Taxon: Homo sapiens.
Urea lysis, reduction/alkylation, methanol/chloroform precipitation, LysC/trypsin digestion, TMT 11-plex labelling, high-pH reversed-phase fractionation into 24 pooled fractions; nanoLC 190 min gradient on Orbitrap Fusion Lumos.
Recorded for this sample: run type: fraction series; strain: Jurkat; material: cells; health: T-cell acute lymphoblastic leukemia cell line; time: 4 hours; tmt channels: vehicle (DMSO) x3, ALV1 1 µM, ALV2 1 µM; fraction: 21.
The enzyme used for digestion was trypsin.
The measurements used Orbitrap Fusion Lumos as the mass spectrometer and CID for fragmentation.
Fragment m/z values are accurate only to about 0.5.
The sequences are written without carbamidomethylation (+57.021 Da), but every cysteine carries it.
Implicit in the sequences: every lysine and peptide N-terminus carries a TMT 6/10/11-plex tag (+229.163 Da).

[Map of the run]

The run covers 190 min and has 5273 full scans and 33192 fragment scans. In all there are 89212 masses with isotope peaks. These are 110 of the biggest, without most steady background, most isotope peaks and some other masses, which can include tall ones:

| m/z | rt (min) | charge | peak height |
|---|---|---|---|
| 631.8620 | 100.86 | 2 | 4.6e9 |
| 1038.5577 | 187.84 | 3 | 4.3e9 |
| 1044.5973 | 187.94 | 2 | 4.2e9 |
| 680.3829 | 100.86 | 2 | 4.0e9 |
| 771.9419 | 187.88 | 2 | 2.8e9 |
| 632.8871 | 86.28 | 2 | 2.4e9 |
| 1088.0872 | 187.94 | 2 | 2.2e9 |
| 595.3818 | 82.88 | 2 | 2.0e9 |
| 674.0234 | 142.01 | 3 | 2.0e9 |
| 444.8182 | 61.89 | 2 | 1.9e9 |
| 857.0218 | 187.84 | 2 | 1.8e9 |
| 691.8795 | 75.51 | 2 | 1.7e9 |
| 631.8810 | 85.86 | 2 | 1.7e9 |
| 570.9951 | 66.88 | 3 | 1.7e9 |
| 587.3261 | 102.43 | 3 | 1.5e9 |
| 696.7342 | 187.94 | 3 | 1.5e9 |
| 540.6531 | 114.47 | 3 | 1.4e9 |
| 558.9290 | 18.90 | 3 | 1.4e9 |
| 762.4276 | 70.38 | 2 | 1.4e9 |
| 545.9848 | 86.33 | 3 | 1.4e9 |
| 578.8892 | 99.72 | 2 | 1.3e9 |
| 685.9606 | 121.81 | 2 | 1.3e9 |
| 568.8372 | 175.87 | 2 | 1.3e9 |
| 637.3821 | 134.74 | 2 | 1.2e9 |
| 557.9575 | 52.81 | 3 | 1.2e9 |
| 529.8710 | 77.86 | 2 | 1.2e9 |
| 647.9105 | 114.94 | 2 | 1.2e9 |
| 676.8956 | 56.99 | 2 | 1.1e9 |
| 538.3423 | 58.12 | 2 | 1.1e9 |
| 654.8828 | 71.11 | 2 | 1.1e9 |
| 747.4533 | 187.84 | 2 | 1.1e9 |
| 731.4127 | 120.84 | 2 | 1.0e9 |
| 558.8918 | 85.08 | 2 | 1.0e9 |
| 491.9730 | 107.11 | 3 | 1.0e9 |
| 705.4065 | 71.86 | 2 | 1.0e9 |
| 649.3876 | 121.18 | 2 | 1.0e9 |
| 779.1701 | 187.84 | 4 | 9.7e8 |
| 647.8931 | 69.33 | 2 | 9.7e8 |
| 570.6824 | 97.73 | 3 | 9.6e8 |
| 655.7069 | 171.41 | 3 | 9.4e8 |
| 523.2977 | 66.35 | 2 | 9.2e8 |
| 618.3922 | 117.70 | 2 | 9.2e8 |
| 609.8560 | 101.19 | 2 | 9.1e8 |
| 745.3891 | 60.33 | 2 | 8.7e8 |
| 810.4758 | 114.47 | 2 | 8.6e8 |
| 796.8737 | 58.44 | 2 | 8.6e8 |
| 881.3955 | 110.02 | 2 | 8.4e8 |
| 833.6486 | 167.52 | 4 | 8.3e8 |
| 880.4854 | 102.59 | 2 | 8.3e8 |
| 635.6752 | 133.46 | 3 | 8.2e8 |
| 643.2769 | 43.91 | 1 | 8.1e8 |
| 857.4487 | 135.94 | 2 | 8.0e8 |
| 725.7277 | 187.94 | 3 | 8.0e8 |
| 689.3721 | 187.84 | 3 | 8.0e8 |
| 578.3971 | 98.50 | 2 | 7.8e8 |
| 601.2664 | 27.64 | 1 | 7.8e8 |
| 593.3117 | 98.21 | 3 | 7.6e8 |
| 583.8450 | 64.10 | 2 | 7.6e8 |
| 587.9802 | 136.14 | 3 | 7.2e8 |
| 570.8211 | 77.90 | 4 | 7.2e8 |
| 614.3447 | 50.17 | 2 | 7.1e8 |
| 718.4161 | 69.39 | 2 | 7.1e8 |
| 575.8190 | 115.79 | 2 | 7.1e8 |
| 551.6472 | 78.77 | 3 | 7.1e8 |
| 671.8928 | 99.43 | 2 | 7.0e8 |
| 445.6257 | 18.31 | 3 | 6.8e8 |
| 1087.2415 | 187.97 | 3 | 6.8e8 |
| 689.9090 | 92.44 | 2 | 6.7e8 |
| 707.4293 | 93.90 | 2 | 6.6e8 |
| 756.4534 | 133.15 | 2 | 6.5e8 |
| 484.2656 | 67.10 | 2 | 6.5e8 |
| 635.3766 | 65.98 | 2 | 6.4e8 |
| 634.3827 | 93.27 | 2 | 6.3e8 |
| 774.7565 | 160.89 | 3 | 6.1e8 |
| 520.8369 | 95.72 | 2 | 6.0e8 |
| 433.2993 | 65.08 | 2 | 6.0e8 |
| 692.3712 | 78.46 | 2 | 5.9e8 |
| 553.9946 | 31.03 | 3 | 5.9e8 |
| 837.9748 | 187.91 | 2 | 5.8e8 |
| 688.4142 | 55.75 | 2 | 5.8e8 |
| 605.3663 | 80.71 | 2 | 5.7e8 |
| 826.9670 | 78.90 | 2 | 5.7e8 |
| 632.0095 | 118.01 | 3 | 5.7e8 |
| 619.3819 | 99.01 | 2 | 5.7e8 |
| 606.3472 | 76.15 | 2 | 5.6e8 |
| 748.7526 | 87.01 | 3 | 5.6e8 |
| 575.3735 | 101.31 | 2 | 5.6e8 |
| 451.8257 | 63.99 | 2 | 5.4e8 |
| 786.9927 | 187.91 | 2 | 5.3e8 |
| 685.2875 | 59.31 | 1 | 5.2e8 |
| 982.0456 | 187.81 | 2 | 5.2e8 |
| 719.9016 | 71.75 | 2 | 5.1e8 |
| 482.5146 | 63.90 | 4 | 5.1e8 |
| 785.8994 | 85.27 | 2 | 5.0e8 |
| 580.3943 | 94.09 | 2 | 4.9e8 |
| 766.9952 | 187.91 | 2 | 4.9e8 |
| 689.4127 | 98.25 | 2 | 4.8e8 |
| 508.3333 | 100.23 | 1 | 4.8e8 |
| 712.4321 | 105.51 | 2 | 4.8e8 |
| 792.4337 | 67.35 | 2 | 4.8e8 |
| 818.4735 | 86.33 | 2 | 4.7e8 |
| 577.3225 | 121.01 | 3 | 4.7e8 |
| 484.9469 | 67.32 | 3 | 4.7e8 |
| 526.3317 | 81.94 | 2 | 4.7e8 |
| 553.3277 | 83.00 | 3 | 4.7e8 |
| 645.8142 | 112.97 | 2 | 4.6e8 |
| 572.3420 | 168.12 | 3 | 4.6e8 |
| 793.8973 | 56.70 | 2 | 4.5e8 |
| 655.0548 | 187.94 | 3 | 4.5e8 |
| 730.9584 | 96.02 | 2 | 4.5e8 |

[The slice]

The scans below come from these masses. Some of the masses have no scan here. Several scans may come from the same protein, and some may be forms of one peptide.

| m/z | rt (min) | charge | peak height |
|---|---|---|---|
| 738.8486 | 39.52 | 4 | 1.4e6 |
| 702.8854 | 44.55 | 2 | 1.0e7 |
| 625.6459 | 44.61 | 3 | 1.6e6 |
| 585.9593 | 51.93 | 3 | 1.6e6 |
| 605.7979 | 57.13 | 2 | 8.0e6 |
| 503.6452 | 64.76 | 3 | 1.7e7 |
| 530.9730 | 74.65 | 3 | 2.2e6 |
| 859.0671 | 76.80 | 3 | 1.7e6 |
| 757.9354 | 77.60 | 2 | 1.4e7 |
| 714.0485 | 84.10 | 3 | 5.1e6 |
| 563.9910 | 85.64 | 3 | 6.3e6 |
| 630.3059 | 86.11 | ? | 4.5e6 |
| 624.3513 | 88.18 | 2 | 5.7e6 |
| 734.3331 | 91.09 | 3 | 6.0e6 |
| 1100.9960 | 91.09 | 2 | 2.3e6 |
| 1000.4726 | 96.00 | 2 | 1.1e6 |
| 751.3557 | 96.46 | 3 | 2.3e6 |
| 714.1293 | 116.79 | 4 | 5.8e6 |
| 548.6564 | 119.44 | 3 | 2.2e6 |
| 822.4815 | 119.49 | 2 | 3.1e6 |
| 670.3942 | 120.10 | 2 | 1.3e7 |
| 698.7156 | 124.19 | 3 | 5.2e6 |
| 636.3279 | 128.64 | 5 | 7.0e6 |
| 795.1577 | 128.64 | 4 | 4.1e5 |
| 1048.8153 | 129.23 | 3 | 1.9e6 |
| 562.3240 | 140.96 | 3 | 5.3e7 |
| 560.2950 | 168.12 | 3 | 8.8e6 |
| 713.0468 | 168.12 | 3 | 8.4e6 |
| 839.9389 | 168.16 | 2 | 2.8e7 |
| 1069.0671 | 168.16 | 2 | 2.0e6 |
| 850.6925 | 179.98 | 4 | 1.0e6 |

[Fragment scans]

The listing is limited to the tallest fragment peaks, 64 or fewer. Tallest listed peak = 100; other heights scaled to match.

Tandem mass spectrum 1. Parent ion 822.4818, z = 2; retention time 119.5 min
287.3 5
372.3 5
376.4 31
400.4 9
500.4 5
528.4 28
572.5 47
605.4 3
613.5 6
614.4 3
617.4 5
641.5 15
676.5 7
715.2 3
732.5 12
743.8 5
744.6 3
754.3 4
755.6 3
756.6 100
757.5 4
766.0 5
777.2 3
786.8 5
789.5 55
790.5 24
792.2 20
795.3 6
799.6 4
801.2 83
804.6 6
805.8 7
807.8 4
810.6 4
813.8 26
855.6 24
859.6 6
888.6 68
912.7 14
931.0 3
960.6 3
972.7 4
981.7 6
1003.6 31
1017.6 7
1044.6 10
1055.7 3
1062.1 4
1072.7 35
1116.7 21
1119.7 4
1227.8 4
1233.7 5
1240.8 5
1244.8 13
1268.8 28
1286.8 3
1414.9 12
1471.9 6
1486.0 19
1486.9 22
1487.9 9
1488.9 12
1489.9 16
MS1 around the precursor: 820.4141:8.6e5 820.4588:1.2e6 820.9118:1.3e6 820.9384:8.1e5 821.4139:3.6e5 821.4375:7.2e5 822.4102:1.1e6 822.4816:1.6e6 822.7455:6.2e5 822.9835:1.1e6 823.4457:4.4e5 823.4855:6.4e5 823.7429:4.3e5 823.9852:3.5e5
Peak annotations:
287.3: b1
372.3: a2
376.4: y1
400.4: b2
500.4: a3
528.4: b3
572.5: y3
613.5: a4
641.5: b4
732.5: y4
756.6: b5
757.5: b5 13C
789.5: y5
790.5: y5 13C
813.8: precursor-H2O²⁺
855.6: b6
888.6: y6
912.7: b7
1003.6: y7
1044.6: a8
1055.7: b8-NH3
1072.7: b8
1116.7: y8
1227.8: y9-NH3
1240.8: a10
1244.8: y9
1268.8: b10
Sequences that fit:
1. GLQIDVGCPVK: confident

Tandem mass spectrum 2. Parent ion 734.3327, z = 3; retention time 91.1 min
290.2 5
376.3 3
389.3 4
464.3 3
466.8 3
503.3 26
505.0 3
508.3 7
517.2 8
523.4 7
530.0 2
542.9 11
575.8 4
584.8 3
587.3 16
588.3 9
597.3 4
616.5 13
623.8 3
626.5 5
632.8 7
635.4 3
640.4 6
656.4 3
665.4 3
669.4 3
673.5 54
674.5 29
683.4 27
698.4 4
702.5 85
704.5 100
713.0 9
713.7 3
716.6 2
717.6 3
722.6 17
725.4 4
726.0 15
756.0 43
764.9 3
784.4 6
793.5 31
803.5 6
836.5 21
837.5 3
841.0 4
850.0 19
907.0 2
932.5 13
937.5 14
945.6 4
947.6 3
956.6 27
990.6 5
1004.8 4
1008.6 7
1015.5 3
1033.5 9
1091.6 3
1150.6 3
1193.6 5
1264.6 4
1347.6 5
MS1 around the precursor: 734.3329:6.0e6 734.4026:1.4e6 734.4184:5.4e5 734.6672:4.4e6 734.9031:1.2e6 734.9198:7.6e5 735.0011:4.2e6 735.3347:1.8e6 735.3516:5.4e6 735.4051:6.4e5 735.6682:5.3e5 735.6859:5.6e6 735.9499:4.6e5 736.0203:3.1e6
Peak annotations:
290.2: y2
389.3: y3
503.3: y4
505.0: y9²⁺
584.8: y10²⁺
616.5: y5
632.8: b8²⁺
635.4: y11²⁺
640.4: b3
656.4: y6-NH3
673.5: y6
674.5: y6 13C
683.4: b9²⁺
756.0: b10-H2O²⁺
764.9: b10²⁺
784.4: b11-H2O²⁺
793.5: b11²⁺
803.5: b4
836.5: y7
837.5: y7 13C
841.0: b12-H2O²⁺
850.0: b12²⁺
932.5: b5
937.5: y8
947.6: b14-H2O²⁺
956.6: b14²⁺
990.6: y9-H2O
1008.6: y9
1015.5: b6-H2O
1033.5: b6
1150.6: y10-H2O
1193.6: b7
1264.6: b8
1347.6: b9-H2O
Sequences that fit:
1. CSYYETCATYGLNVDR: confident

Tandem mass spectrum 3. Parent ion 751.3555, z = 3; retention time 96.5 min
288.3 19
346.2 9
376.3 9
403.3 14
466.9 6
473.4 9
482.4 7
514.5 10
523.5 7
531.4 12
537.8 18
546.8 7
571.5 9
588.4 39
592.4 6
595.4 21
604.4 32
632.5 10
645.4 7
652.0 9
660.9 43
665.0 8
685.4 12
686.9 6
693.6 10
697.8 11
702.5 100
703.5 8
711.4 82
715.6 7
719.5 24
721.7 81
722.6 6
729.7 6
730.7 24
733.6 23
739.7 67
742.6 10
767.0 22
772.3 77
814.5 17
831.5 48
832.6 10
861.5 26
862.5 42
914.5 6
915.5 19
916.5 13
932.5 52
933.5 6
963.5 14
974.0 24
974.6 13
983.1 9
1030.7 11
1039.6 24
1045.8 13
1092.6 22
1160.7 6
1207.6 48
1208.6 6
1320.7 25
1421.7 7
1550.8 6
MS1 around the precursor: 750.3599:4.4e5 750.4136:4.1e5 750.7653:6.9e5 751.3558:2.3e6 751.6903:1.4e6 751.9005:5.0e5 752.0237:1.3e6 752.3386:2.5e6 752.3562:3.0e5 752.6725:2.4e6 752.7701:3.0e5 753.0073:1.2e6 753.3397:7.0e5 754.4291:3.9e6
Peak annotations:
288.3: y2
403.3: y3
466.9: y8²⁺
482.4: b6²⁺
514.5: y9-H2O²⁺
523.5: y9²⁺
531.4: y4
546.8: b7²⁺
571.5: y5-NH3
588.4: y5
595.4: b8-H2O²⁺
604.4: a3 or b8²⁺
632.5: b3
645.4: y11²⁺
652.0: b9-H2O²⁺
660.9: b9²⁺
685.4: y6-NH3
686.9: y12-H2O²⁺
702.5: y6
703.5: y6 13C
711.4: b10²⁺
733.6: b4
767.0: b11-H2O²⁺
814.5: y7-NH3
831.5: y7
832.6: y7 13C
861.5: b13²⁺
862.5: b5
914.5: y8-H2O
932.5: y8
933.5: y8 13C
963.5: b6
974.0: b15-H2O²⁺
983.1: b15²⁺
1030.7: b16-H2O²⁺
1039.6: b16²⁺
1045.8: y9
1092.6: b7
1160.7: y10
1207.6: b8
1208.6: b8 13C
1320.7: b9
1421.7: b10
1550.8: b11
Sequences that fit:
1. TWDTETEDLTENGQDLR: confident

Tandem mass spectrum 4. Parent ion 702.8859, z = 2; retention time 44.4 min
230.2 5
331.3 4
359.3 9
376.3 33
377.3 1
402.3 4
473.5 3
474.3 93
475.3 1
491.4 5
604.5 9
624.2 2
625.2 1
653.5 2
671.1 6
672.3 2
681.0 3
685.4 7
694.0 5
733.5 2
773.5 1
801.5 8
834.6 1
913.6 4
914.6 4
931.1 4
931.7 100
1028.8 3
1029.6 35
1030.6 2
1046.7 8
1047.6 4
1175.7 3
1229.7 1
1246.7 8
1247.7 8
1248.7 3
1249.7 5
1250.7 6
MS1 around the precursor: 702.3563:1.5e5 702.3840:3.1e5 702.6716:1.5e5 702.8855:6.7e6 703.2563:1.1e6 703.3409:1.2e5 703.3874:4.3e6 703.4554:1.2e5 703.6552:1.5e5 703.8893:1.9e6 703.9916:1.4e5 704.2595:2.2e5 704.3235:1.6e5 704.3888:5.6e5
Peak annotations:
331.3: a1
359.3: b1
376.3: y1
377.3: y1 13C
473.5: y2-H2O
474.3: b2
475.3: b2 13C
491.4: y2
604.5: y3
672.3: b4
694.0: precursor-H2O²⁺
733.5: y4
801.5: b5
834.6: y5
913.6: y6-H2O
931.7: y6
1028.8: y7-H2O
1029.6: b7
1030.6: b7 13C
1046.7: y7
1047.6: y7 13C
Sequences that fit:
1. EDPTELDK: confident

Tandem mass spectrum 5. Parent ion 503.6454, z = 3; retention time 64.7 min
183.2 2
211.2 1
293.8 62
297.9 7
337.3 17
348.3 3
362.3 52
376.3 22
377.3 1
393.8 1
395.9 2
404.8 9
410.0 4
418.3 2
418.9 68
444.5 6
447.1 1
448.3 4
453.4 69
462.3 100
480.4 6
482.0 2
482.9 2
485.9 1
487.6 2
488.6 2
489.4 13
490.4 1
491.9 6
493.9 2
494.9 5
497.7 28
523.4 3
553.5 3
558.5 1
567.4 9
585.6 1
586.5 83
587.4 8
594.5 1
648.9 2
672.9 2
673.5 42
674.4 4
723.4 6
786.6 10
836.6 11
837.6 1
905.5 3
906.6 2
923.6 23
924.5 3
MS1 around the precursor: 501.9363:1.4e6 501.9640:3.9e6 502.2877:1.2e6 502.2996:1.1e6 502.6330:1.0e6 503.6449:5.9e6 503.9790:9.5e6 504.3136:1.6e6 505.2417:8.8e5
Peak annotations:
293.8: y3²⁺
297.9: b3²⁺
337.3: y4²⁺
362.3: b4²⁺
376.3: y1
377.3: y1 13C
418.9: b5²⁺
453.4: b6-H2O²⁺
462.3: b6²⁺ or b2-H2O
480.4: b2
489.4: y2
490.4: y2 13C
497.7: precursor-H2O³⁺
567.4: b8²⁺
586.5: y3
587.4: y3 13C
673.5: y4
674.4: y4 13C
723.4: b4
786.6: y5
836.6: b5
837.6: b5 13C
905.5: b6-H2O
906.6: b6-H2O 13C
923.6: b6
924.5: b6 13C
Sequences that fit:
1. IHNELSPLK: confident

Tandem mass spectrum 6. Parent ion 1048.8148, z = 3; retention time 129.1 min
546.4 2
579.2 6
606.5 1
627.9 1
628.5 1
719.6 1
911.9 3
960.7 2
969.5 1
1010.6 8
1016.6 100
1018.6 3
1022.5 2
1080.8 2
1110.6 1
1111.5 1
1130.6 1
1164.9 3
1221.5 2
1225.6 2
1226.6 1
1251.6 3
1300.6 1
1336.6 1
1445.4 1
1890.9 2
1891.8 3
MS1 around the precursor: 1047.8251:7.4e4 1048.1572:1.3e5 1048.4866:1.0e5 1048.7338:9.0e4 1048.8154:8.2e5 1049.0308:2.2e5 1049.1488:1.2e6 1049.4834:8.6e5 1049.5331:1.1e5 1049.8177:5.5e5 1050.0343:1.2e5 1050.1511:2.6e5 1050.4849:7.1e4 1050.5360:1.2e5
Peak annotations:
546.4: b4
579.2: y8-H3PO4²⁺
606.5: y3
719.6: y4
911.9: y13-H3PO4²⁺
1016.6: precursor-H3PO4³⁺
1110.6: b9
1164.9: b19-H3PO4²⁺
1221.5: b20-H3PO4²⁺
1225.6: b10
1226.6: b10 13C
1251.6: y19-H3PO4²⁺
1890.9: b15
1891.8: b15 13C
Sequences that fit:
1. GSGDTSNFDDYEEEDIRVS(ph)ITEK: fairly confident

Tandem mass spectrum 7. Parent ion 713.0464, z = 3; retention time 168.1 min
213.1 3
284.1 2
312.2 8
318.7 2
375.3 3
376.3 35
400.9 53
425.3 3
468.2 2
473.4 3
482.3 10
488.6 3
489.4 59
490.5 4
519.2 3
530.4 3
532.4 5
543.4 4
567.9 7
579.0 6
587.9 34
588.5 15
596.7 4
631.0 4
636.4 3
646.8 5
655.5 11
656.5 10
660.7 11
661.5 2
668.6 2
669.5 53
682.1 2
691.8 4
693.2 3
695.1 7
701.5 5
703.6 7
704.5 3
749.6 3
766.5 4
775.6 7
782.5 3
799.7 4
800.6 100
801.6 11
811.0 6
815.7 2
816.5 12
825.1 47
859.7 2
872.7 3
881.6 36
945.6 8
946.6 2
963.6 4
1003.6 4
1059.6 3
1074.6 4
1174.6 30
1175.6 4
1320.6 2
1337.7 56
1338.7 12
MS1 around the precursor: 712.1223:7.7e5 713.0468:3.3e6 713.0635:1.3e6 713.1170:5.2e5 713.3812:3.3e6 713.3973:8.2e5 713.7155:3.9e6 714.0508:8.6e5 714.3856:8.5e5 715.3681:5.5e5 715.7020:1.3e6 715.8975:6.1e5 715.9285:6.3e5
Peak annotations:
376.3: y1
400.9: y5²⁺
482.3: y6²⁺
489.4: y2
490.5: y2 13C
530.4: b7²⁺
543.4: b3
587.9: b8²⁺
588.5: y3
669.5: b9²⁺
703.6: y4
704.5: y4 13C
766.5: b11-H2O²⁺
775.6: b11²⁺
782.5: y5-H2O
800.6: y5
801.6: y5 13C
816.5: b5
825.1: b12²⁺
881.6: b13²⁺
945.6: b6
963.6: y6
1059.6: b7
1174.6: b8
1320.6: b9-NH3
1337.7: b9
1338.7: b9 13C
Sequences that fit:
1. LAELCENDYPDVLK: confident

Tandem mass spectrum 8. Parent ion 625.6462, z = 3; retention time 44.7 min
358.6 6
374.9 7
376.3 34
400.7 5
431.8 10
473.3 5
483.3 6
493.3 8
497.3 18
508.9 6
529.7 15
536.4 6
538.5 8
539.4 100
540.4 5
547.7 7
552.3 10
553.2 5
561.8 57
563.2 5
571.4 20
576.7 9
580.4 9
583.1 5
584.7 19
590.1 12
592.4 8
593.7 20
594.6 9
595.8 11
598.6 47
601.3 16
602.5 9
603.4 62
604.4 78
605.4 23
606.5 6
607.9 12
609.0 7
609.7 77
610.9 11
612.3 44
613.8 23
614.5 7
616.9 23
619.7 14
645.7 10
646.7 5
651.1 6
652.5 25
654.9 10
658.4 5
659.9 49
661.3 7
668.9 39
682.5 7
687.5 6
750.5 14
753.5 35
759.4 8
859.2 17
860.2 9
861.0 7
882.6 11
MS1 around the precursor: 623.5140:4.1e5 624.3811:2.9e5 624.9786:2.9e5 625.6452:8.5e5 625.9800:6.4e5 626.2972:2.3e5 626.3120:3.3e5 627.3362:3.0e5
Peak annotations:
376.3: y1
431.8: b5²⁺
497.3: b6²⁺
539.4: y2
540.4: y2 13C
561.8: b7²⁺
603.4: b8-H2O²⁺
607.9: y8²⁺
612.3: b8²⁺
619.7: precursor-H2O³⁺
652.5: y3
659.9: b9-H2O²⁺
661.3: b3
668.9: b9²⁺
753.5: y4
882.6: y5
Sequences that fit:
1. M(ox)M(ox)HSNMETLYK: fairly confident
2. M(ox)MHSNM(ox)ETLYK: doubtful
Localization is not certain.

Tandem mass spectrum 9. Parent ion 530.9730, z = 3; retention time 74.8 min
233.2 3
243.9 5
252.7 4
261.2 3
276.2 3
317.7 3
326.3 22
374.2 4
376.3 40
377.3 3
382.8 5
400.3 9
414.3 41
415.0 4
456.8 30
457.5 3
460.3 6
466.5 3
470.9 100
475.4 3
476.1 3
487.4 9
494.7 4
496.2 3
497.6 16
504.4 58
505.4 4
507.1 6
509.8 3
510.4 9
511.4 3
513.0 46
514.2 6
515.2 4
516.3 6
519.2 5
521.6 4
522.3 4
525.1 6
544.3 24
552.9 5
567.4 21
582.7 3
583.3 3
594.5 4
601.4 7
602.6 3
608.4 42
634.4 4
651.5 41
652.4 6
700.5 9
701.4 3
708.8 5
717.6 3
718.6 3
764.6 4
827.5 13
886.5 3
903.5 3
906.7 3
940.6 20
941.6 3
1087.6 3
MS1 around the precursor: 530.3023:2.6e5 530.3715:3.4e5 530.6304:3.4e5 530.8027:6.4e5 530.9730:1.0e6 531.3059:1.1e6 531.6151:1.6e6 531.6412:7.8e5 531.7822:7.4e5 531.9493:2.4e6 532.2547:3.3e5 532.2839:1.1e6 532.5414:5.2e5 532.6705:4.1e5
Peak annotations:
252.7: y2²⁺
326.3: y3²⁺
376.3: y1
377.3: y1 13C
382.8: y4²⁺
414.3: b5²⁺
470.9: b6²⁺
487.4: y2-NH3
504.4: y2
505.4: y2 13C
513.0: y6²⁺
544.3: b7²⁺
567.4: b3
608.4: b8²⁺
634.4: y3-NH3
651.5: y3
652.4: y3 13C
764.6: y4
827.5: b5
940.6: b6
941.6: b6 13C
1087.6: b7
Sequences that fit:
1. HEAPYLFQK: confident

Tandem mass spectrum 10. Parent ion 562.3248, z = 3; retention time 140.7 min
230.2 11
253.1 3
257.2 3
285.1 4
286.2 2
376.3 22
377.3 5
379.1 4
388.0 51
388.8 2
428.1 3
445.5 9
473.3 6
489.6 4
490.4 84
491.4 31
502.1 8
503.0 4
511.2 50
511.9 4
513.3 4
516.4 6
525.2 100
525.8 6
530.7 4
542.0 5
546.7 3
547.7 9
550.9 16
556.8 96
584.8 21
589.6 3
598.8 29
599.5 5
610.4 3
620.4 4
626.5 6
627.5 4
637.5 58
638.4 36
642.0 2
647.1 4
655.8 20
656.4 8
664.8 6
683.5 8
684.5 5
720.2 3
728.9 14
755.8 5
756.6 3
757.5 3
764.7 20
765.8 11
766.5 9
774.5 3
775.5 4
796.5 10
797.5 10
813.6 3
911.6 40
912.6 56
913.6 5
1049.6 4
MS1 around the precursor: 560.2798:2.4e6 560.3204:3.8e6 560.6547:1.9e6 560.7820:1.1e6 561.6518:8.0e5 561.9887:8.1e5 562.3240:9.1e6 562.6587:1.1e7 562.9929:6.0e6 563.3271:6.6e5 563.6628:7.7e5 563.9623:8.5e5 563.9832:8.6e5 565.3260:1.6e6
Peak annotations:
376.3: y1
377.3: y1 13C
388.0: y4²⁺
445.5: y5²⁺
473.3: y2-NH3
490.4: y2
491.4: y2 13C
513.3: b2
525.2: b7²⁺
598.8: b8²⁺
620.4: y3-NH3
626.5: b3
637.5: y3
655.8: b9²⁺
683.5: b4
757.5: y4-NH3
774.5: y4
796.5: b5
911.6: b6
Sequences that fit:
1. PWLGLDHFNK: confident

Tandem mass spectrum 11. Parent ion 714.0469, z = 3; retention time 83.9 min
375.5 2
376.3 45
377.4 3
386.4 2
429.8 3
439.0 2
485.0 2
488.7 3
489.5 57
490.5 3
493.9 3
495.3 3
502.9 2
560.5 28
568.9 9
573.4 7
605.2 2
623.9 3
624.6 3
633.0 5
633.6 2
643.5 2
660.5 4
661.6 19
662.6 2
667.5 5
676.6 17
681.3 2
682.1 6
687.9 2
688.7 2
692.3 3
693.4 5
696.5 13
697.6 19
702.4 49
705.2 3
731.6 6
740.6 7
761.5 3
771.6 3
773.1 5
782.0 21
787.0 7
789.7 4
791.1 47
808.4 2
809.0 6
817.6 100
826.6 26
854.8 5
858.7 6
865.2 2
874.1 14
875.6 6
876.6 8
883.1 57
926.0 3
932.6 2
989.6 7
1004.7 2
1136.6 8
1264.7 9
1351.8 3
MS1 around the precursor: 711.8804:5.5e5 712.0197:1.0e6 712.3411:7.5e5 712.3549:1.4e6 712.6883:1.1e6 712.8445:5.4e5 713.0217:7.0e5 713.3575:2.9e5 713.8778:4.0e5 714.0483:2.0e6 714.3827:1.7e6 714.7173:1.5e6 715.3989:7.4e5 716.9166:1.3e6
Peak annotations:
376.3: y1
377.4: y1 13C
489.5: y2
490.5: y2 13C
495.3: b8²⁺
560.5: y3
568.9: b9²⁺
573.4: b3
633.0: b10²⁺
643.5: y4-H2O
660.5: b4
661.6: y4
662.6: y4 13C
667.5: b11-H2O²⁺
676.6: b11²⁺
740.6: b12²⁺
761.5: b5
771.6: y5-H2O
782.0: b13-H2O²⁺
789.7: y5
791.1: b13²⁺
817.6: b14-H2O²⁺
826.6: b14²⁺
858.7: y6-H2O
874.1: b15-H2O²⁺
875.6: b6
876.6: y6
883.1: b15²⁺
932.6: b7
989.6: b8
1004.7: y7
1136.6: b9
1264.7: b10
1351.8: b11
Sequences that fit:
1. DDLSTNGGFQSQTAIK: confident

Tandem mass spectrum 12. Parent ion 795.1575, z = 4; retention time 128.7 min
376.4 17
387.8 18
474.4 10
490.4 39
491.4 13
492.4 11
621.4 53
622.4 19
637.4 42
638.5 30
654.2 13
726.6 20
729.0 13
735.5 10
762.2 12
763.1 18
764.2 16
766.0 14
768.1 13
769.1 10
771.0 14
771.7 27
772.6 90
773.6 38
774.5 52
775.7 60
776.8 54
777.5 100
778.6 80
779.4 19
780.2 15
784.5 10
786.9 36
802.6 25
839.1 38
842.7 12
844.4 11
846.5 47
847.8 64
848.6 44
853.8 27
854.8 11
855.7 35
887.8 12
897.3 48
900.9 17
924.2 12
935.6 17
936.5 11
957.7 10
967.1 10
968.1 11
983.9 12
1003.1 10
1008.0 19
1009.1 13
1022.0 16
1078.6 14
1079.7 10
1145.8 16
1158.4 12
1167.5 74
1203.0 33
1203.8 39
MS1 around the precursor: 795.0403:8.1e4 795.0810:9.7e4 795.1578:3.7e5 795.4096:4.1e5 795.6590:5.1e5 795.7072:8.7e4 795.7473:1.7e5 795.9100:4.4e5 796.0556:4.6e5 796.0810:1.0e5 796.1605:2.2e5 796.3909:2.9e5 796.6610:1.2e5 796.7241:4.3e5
Compared with scan 10, this peptide measures about 1492.65 Da heavier. The peaks in common include that scan's y1, y2, y3, y4 and y4²⁺.
Peak annotations:
376.4: y1
387.8: y4²⁺
474.4: b2-H2O
490.4: y2
491.4: y2 13C
621.4: b3
622.4: b3 13C
637.4: y3
735.5: b11²⁺
774.5: y4
846.5: b5
967.1: y14²⁺
1203.0: b19²⁺
Sequences that fit:
1. DFEPQPGNMSHPRPWLGLDHFNK: confident

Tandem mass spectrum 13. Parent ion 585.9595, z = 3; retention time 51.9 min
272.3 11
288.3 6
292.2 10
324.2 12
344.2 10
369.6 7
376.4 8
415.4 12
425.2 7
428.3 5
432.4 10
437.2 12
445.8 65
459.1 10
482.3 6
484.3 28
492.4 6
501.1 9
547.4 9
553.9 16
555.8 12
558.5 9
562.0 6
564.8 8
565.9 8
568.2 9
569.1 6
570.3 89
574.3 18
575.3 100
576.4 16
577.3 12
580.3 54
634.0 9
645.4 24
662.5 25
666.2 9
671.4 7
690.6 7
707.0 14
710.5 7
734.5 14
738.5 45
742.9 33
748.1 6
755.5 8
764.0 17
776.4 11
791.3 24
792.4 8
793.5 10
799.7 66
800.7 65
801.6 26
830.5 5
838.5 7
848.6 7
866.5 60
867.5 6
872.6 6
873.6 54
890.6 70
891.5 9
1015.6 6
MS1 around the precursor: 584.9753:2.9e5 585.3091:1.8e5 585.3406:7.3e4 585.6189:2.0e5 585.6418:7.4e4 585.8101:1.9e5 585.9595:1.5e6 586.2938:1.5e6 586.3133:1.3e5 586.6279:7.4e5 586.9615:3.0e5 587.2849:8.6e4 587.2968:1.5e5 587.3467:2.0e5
Peak annotations:
272.3: y2
344.2: b1
415.4: b2
428.3: y3
445.8: y7²⁺
482.3: b6²⁺
547.4: a3
575.3: b3 or y4
580.3: precursor-H2O³⁺
645.4: y5-NH3
662.5: y5
671.4: y10²⁺
707.0: y11²⁺
710.5: a4
738.5: b4
742.9: b10²⁺
793.5: y6
838.5: a5
866.5: b5
867.5: b5 13C
872.6: y7-H2O
890.6: y7
891.5: y7 13C
Sequences that fit:
1. NACYQPMSFRPR: confident

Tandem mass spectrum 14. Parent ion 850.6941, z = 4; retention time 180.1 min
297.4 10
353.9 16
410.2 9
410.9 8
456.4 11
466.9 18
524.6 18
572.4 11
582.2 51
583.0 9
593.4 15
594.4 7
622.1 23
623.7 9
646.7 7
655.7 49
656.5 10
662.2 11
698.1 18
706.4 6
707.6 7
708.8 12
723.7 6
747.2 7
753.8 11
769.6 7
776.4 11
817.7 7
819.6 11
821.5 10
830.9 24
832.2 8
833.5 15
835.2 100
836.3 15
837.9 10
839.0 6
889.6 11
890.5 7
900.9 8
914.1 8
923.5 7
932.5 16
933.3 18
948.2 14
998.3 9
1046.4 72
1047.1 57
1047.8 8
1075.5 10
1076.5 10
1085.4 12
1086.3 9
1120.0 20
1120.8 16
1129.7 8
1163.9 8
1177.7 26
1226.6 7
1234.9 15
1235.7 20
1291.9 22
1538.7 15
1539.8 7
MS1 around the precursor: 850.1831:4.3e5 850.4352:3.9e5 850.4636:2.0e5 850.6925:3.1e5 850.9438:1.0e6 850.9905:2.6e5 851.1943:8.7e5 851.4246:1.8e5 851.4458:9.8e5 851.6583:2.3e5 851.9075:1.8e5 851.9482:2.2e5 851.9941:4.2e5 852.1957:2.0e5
Peak annotations:
297.4: b3²⁺
353.9: b4²⁺
410.2: b5²⁺
456.4: b2
466.9: b6²⁺
524.6: b7²⁺
582.2: b8²⁺
593.4: b3
594.4: b3 13C
655.7: b9²⁺
662.2: y5
706.4: b4
708.8: b14³⁺
769.6: y14²⁺
819.6: b5
832.2: y7
837.9: b18³⁺
889.6: y8
890.5: y8 13C
932.5: b6 or b12²⁺
948.2: y15²⁺
1046.4: y17²⁺
1047.8: b7
1075.5: y10
1120.0: y18²⁺
1234.9: y20²⁺
Sequences that fit:
1. LLHLLLDDM(ox)PVKPYSDGEGGIEDENR: confident

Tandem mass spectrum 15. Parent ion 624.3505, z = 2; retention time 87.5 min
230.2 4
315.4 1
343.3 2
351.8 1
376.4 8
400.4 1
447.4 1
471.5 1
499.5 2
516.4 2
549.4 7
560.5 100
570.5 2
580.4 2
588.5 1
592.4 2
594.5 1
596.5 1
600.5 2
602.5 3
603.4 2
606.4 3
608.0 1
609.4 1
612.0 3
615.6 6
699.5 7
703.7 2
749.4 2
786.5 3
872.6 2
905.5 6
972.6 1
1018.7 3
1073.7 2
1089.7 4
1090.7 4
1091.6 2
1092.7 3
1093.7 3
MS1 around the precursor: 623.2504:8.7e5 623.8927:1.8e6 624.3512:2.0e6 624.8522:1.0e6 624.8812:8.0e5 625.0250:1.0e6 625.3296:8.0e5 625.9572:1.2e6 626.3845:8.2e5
Peak annotations:
315.4: a1
343.3: b1
400.4: b2
471.5: a3
499.5: b3
549.4: y4
570.5: b4
615.6: precursor-H2O²⁺
699.5: b5
749.4: y6
786.5: b6
905.5: y8
972.6: b7
1073.7: b8
Sequences that fit:
1. LGVAESWTR: confident

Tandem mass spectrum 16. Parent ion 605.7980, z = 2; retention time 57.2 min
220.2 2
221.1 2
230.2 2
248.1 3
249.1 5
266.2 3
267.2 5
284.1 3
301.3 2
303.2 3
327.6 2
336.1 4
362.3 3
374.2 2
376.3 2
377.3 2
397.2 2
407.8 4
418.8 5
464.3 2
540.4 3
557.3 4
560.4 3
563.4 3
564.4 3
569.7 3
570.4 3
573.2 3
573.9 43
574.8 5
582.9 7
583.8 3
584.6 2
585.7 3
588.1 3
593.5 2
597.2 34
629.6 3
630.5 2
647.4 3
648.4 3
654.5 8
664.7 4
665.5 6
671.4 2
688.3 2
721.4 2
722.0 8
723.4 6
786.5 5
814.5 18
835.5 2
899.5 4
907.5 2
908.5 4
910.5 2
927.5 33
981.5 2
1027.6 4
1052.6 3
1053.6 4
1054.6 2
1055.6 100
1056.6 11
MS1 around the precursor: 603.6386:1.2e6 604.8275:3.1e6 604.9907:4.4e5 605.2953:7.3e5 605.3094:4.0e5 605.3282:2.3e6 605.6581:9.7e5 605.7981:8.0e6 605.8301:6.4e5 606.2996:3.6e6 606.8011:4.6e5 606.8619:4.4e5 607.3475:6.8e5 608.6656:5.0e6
Peak annotations:
266.2: y2-H2O
267.2: y2-NH3
284.1: y2
377.3: b1
397.2: y3
540.4: b2
557.3: y4
597.2: precursor-H2O²⁺
654.5: b3
814.5: b4
899.5: a5
910.5: b5-NH3
927.5: b5
1027.6: a6
1055.6: b6
1056.6: b6 13C
Sequences that fit:
1. FYNCLQH: confident

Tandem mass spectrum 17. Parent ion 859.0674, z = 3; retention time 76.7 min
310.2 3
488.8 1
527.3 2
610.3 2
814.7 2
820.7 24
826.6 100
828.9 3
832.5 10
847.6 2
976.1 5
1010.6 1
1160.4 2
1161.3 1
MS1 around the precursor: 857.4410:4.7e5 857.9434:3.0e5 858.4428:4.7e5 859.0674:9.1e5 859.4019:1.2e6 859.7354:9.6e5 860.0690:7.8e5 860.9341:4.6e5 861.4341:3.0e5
Peak annotations:
310.2: y3²⁺
527.3: b3-H3PO4
610.3: y8²⁺
826.6: precursor-H3PO4³⁺
976.1: y14²⁺
1010.6: y15-H3PO4²⁺
Sequences that fit:
1. NNS(ph)NTCNIENELEDSRK: leaning
2. NNSNT(ph)CNIENELEDSRK: doubtful
Localization is not certain.

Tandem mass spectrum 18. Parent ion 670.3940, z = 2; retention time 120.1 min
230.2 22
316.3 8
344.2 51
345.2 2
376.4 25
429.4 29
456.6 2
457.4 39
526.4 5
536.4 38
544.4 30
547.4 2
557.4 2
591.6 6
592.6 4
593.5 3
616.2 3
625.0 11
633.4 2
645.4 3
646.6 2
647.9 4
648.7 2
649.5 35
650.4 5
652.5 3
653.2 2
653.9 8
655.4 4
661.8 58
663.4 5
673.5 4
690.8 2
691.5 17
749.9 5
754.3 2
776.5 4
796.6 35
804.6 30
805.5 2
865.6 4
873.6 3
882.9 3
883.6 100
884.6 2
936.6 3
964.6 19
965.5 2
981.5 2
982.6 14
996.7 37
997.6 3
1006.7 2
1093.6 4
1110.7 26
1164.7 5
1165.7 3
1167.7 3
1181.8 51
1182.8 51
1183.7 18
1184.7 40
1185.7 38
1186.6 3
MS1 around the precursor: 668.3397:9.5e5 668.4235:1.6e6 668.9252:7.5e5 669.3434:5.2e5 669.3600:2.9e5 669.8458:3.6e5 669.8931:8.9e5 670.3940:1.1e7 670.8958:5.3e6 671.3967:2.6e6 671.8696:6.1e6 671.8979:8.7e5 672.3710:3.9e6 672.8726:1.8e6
Peak annotations:
316.3: a1
344.2: b1
376.4: y1
429.4: a2
457.4: b2
526.4: b3-H2O
536.4: y2
544.4: b3
649.5: y3
650.4: y3 13C
661.8: precursor-H2O²⁺
663.4: a4
673.5: b4-H2O
691.5: b4
776.5: a5
796.6: y4
804.6: b5
805.5: b5 13C
865.6: y5-H2O
883.6: y5
884.6: y5 13C
936.6: a6
964.6: b6
965.5: b6 13C
996.7: y6
997.6: y6 13C
Sequences that fit:
1. NISFLCK: confident

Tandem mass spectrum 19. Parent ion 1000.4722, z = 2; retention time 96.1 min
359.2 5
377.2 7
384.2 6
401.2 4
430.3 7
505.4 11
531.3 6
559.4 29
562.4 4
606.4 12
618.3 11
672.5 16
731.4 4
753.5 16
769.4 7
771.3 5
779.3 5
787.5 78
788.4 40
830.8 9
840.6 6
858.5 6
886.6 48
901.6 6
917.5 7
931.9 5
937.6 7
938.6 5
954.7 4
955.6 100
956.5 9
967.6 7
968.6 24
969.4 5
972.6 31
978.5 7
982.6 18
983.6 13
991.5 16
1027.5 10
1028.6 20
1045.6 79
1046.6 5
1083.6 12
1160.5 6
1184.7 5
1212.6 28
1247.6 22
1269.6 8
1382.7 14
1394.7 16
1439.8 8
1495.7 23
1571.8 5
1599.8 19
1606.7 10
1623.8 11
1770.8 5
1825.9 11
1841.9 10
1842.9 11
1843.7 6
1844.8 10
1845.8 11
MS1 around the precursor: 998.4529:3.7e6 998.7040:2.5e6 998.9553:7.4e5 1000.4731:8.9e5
Peak annotations:
377.2: b1
384.2: y3-NH3
401.2: y3
505.4: b2
606.4: b3
618.3: y5
731.4: y6
753.5: b4
771.3: y7-NH3
788.4: y7
840.6: b5
917.5: y8
937.6: b6-H2O
955.6: b6
956.5: b6 13C
991.5: precursor-H2O²⁺
1027.5: y9-H2O
1028.6: y9-NH3
1045.6: y9
1046.6: y9 13C
1083.6: b7
1160.5: y10
1184.7: a8
1212.6: b8
1247.6: y11
1269.6: b9
1382.7: b10
1394.7: y12
1439.8: b11
1495.7: y13
1571.8: a12
1599.8: b12
1606.7: y14-NH3
1623.8: y14
1825.9: b14
Sequences that fit:
1. FQTFSDQEGLGCPER: confident

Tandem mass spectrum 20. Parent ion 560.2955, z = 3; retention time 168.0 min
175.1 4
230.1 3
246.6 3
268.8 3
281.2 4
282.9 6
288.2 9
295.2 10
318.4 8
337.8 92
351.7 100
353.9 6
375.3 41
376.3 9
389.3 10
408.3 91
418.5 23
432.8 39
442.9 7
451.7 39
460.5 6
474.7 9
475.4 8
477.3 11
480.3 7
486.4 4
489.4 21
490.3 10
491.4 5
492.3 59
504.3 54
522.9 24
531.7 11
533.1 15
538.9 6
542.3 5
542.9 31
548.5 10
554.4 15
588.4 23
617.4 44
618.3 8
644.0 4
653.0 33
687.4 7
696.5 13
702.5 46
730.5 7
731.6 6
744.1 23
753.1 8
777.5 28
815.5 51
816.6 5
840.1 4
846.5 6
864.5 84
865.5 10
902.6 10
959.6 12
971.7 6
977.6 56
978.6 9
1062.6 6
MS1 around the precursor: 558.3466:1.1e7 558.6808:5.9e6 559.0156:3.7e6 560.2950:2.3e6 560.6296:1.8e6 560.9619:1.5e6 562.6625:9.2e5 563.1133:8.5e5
Peak annotations:
175.1: y1
288.2: y2
295.2: b3²⁺
375.3: y3
376.3: y3 13C
389.3: y6²⁺
408.3: b5²⁺
432.8: y7²⁺
442.9: b6-H2O²⁺
451.7: b6²⁺
480.3: y8-H2O²⁺
486.4: y4-H2O
489.4: y8²⁺
492.3: b2
504.3: y4
522.9: b7-H2O²⁺
531.7: b7²⁺
554.4: precursor-H2O³⁺
588.4: b8²⁺
617.4: y5
618.3: y5 13C
644.0: b9-H2O²⁺
653.0: b9²⁺
687.4: b10-H2O²⁺
696.5: b10²⁺
702.5: b4
744.1: b11-H2O²⁺
753.1: b11²⁺
777.5: y6
815.5: b5
816.6: b5 13C
846.5: y7-H2O
864.5: y7
865.5: y7 13C
902.6: b6
959.6: y8-H2O
977.6: y8
978.6: y8 13C
1062.6: b7
Sequences that fit:
1. DM(ox)PLLSCLESLR: confident

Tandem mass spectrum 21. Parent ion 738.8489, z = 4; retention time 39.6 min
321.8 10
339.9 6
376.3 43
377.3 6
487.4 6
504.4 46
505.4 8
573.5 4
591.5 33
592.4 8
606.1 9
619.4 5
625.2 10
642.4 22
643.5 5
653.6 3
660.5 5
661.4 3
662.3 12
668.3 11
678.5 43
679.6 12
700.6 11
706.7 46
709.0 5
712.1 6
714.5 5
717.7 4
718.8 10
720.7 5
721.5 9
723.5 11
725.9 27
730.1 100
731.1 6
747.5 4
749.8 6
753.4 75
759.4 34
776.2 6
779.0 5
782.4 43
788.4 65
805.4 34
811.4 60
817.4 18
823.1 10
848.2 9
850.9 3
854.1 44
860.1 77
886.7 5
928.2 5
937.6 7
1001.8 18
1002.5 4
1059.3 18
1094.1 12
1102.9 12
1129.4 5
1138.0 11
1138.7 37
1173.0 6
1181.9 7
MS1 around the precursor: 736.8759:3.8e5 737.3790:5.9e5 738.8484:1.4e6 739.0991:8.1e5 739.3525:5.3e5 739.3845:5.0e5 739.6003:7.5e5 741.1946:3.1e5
Peak annotations:
339.9: y4²⁺
376.3: y1
377.3: y1 13C
487.4: y2-NH3
504.4: y2
505.4: y2 13C
573.5: y3-H2O
591.5: y3
592.4: y3 13C
606.1: b8²⁺
625.2: b14³⁺
660.5: y4-H2O
668.3: b15³⁺
678.5: y4
679.6: y4 13C
700.6: a4 or b16-H2O³⁺
706.7: b16³⁺
712.1: b10²⁺
759.4: b18³⁺
788.4: b19³⁺
817.4: b20³⁺
860.1: b21³⁺
886.7: b13²⁺
928.2: b14-H2O²⁺
1001.8: b15²⁺
1059.3: b16²⁺
1102.9: b17²⁺
1138.0: b18²⁺
Sequences that fit:
1. PHTYFTPHPDSM(ox)DTEDSASSQK: confident

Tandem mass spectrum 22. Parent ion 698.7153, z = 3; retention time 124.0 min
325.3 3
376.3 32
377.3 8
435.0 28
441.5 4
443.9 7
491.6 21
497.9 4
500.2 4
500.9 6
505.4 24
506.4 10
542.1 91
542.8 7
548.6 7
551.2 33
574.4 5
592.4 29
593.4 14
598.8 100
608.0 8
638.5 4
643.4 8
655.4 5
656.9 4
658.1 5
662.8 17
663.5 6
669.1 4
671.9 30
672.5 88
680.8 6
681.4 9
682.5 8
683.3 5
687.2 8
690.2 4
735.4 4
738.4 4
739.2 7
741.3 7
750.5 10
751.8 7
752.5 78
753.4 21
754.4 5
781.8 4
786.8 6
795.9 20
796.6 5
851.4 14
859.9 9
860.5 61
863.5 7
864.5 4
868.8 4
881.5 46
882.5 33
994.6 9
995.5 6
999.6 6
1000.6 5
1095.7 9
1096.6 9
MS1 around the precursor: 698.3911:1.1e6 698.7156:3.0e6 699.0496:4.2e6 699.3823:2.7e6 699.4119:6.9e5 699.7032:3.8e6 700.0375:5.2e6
Peak annotations:
376.3: y1
377.3: y1 13C
435.0: b6-H2O²⁺
443.9: b6²⁺
491.6: b7-H2O²⁺
505.4: y2
506.4: y2 13C
542.1: b8-H2O²⁺
548.6: y7²⁺
551.2: b8²⁺
592.4: y3
593.4: y3 13C
638.5: b4
655.4: y9²⁺
671.9: b10²⁺
735.4: y4-NH3
752.5: y4
753.4: y4 13C
795.9: b12²⁺
859.9: b13²⁺
863.5: y5-H2O
881.5: y5
882.5: y5 13C
994.6: y6
995.5: y6 13C
999.6: b7
1095.7: y7
Sequences that fit:
1. SHAIFTITIECSEK: confident

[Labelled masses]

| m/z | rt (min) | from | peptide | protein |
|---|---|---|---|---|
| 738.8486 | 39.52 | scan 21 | PHTYFTPHPDSM(ox)DTEDSASSQK | CEP72 |
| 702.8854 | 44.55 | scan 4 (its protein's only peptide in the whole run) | EDPTELDK | GPATCH2 (rests on one peptide) |
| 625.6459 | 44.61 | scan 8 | M(ox)M(ox)HSNMETLYK (site uncertain) | DIAPH1 |
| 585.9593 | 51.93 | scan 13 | NACYQPMSFRPR | ATAD2 |
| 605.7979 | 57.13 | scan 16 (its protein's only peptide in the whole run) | FYNCLQH | TYW3 (rests on one peptide) |
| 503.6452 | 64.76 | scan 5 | IHNELSPLK | PI4KA |
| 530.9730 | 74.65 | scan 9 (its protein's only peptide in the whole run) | HEAPYLFQK | RIMKLB (rests on one peptide) |
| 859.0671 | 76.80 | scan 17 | NNS(ph)NTCNIENELEDSRK (site uncertain) | ATAD2 |
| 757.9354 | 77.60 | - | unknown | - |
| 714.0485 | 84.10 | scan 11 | DDLSTNGGFQSQTAIK | DOCK10 |
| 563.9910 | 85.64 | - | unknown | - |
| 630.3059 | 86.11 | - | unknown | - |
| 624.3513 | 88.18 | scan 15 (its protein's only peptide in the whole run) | LGVAESWTR | PTRH1 (rests on one peptide) |
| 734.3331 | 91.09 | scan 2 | CSYYETCATYGLNVDR | AGAP2 |
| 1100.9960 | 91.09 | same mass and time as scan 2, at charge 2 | CSYYETCATYGLNVDR | AGAP2 |
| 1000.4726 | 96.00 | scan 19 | FQTFSDQEGLGCPER | CEP72 |
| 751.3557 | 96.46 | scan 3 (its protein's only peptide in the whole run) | TWDTETEDLTENGQDLR | MICB (rests on one peptide) |
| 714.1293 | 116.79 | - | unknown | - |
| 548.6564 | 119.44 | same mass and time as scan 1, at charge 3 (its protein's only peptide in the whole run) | GLQIDVGCPVK | CYLD (rests on one peptide) |
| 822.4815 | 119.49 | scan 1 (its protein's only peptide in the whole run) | GLQIDVGCPVK | CYLD (rests on one peptide) |
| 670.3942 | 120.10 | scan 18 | NISFLCK | DIAPH1 |
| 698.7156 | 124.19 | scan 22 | SHAIFTITIECSEK | KIF3A |
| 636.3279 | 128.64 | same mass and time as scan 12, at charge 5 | DFEPQPGNMSHPRPWLGLDHFNK | USP7 |
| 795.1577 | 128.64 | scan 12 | DFEPQPGNMSHPRPWLGLDHFNK | USP7 |
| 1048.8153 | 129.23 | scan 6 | GSGDTSNFDDYEEEDIRVS(ph)ITEK | PRKACB |
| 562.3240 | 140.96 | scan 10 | PWLGLDHFNK | USP7 |
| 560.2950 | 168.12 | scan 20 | DM(ox)PLLSCLESLR | DIAPH1 |
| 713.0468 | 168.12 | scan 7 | LAELCENDYPDVLK | DIAPH1 |
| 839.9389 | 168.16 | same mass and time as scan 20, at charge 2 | DM(ox)PLLSCLESLR | DIAPH1 |
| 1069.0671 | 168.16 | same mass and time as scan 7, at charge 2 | LAELCENDYPDVLK | DIAPH1 |
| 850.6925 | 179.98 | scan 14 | LLHLLLDDM(ox)PVKPYSDGEGGIEDENR | NUP205 |

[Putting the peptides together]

- Scans 7, 8, 18 and 20: 4 peptides of Protein diaphanous homolog 1 (DIAPH1, O60610). These scans cover residues 158-169, 1000-1006, 1023-1036 and 1106-1116 of its 1272 residues.
- Scans 10 and 12: 2 peptides of Ubiquitin carboxyl-terminal hydrolase 7 (USP7, Q93009). These scans cover residues 1062-1084 of its 1102 residues.
- Scans 13 and 17: 2 peptides of ATPase family AAA domain-containing protein 2 (ATAD2, Q6PL18). These scans cover residues 783-794 and 1241-1257 of its 1390 residues.
- Scans 19 and 21: 2 peptides of Centrosomal protein of 72 kDa (CEP72, Q9P209). These scans cover residues 293-314 and 342-356 of its 647 residues.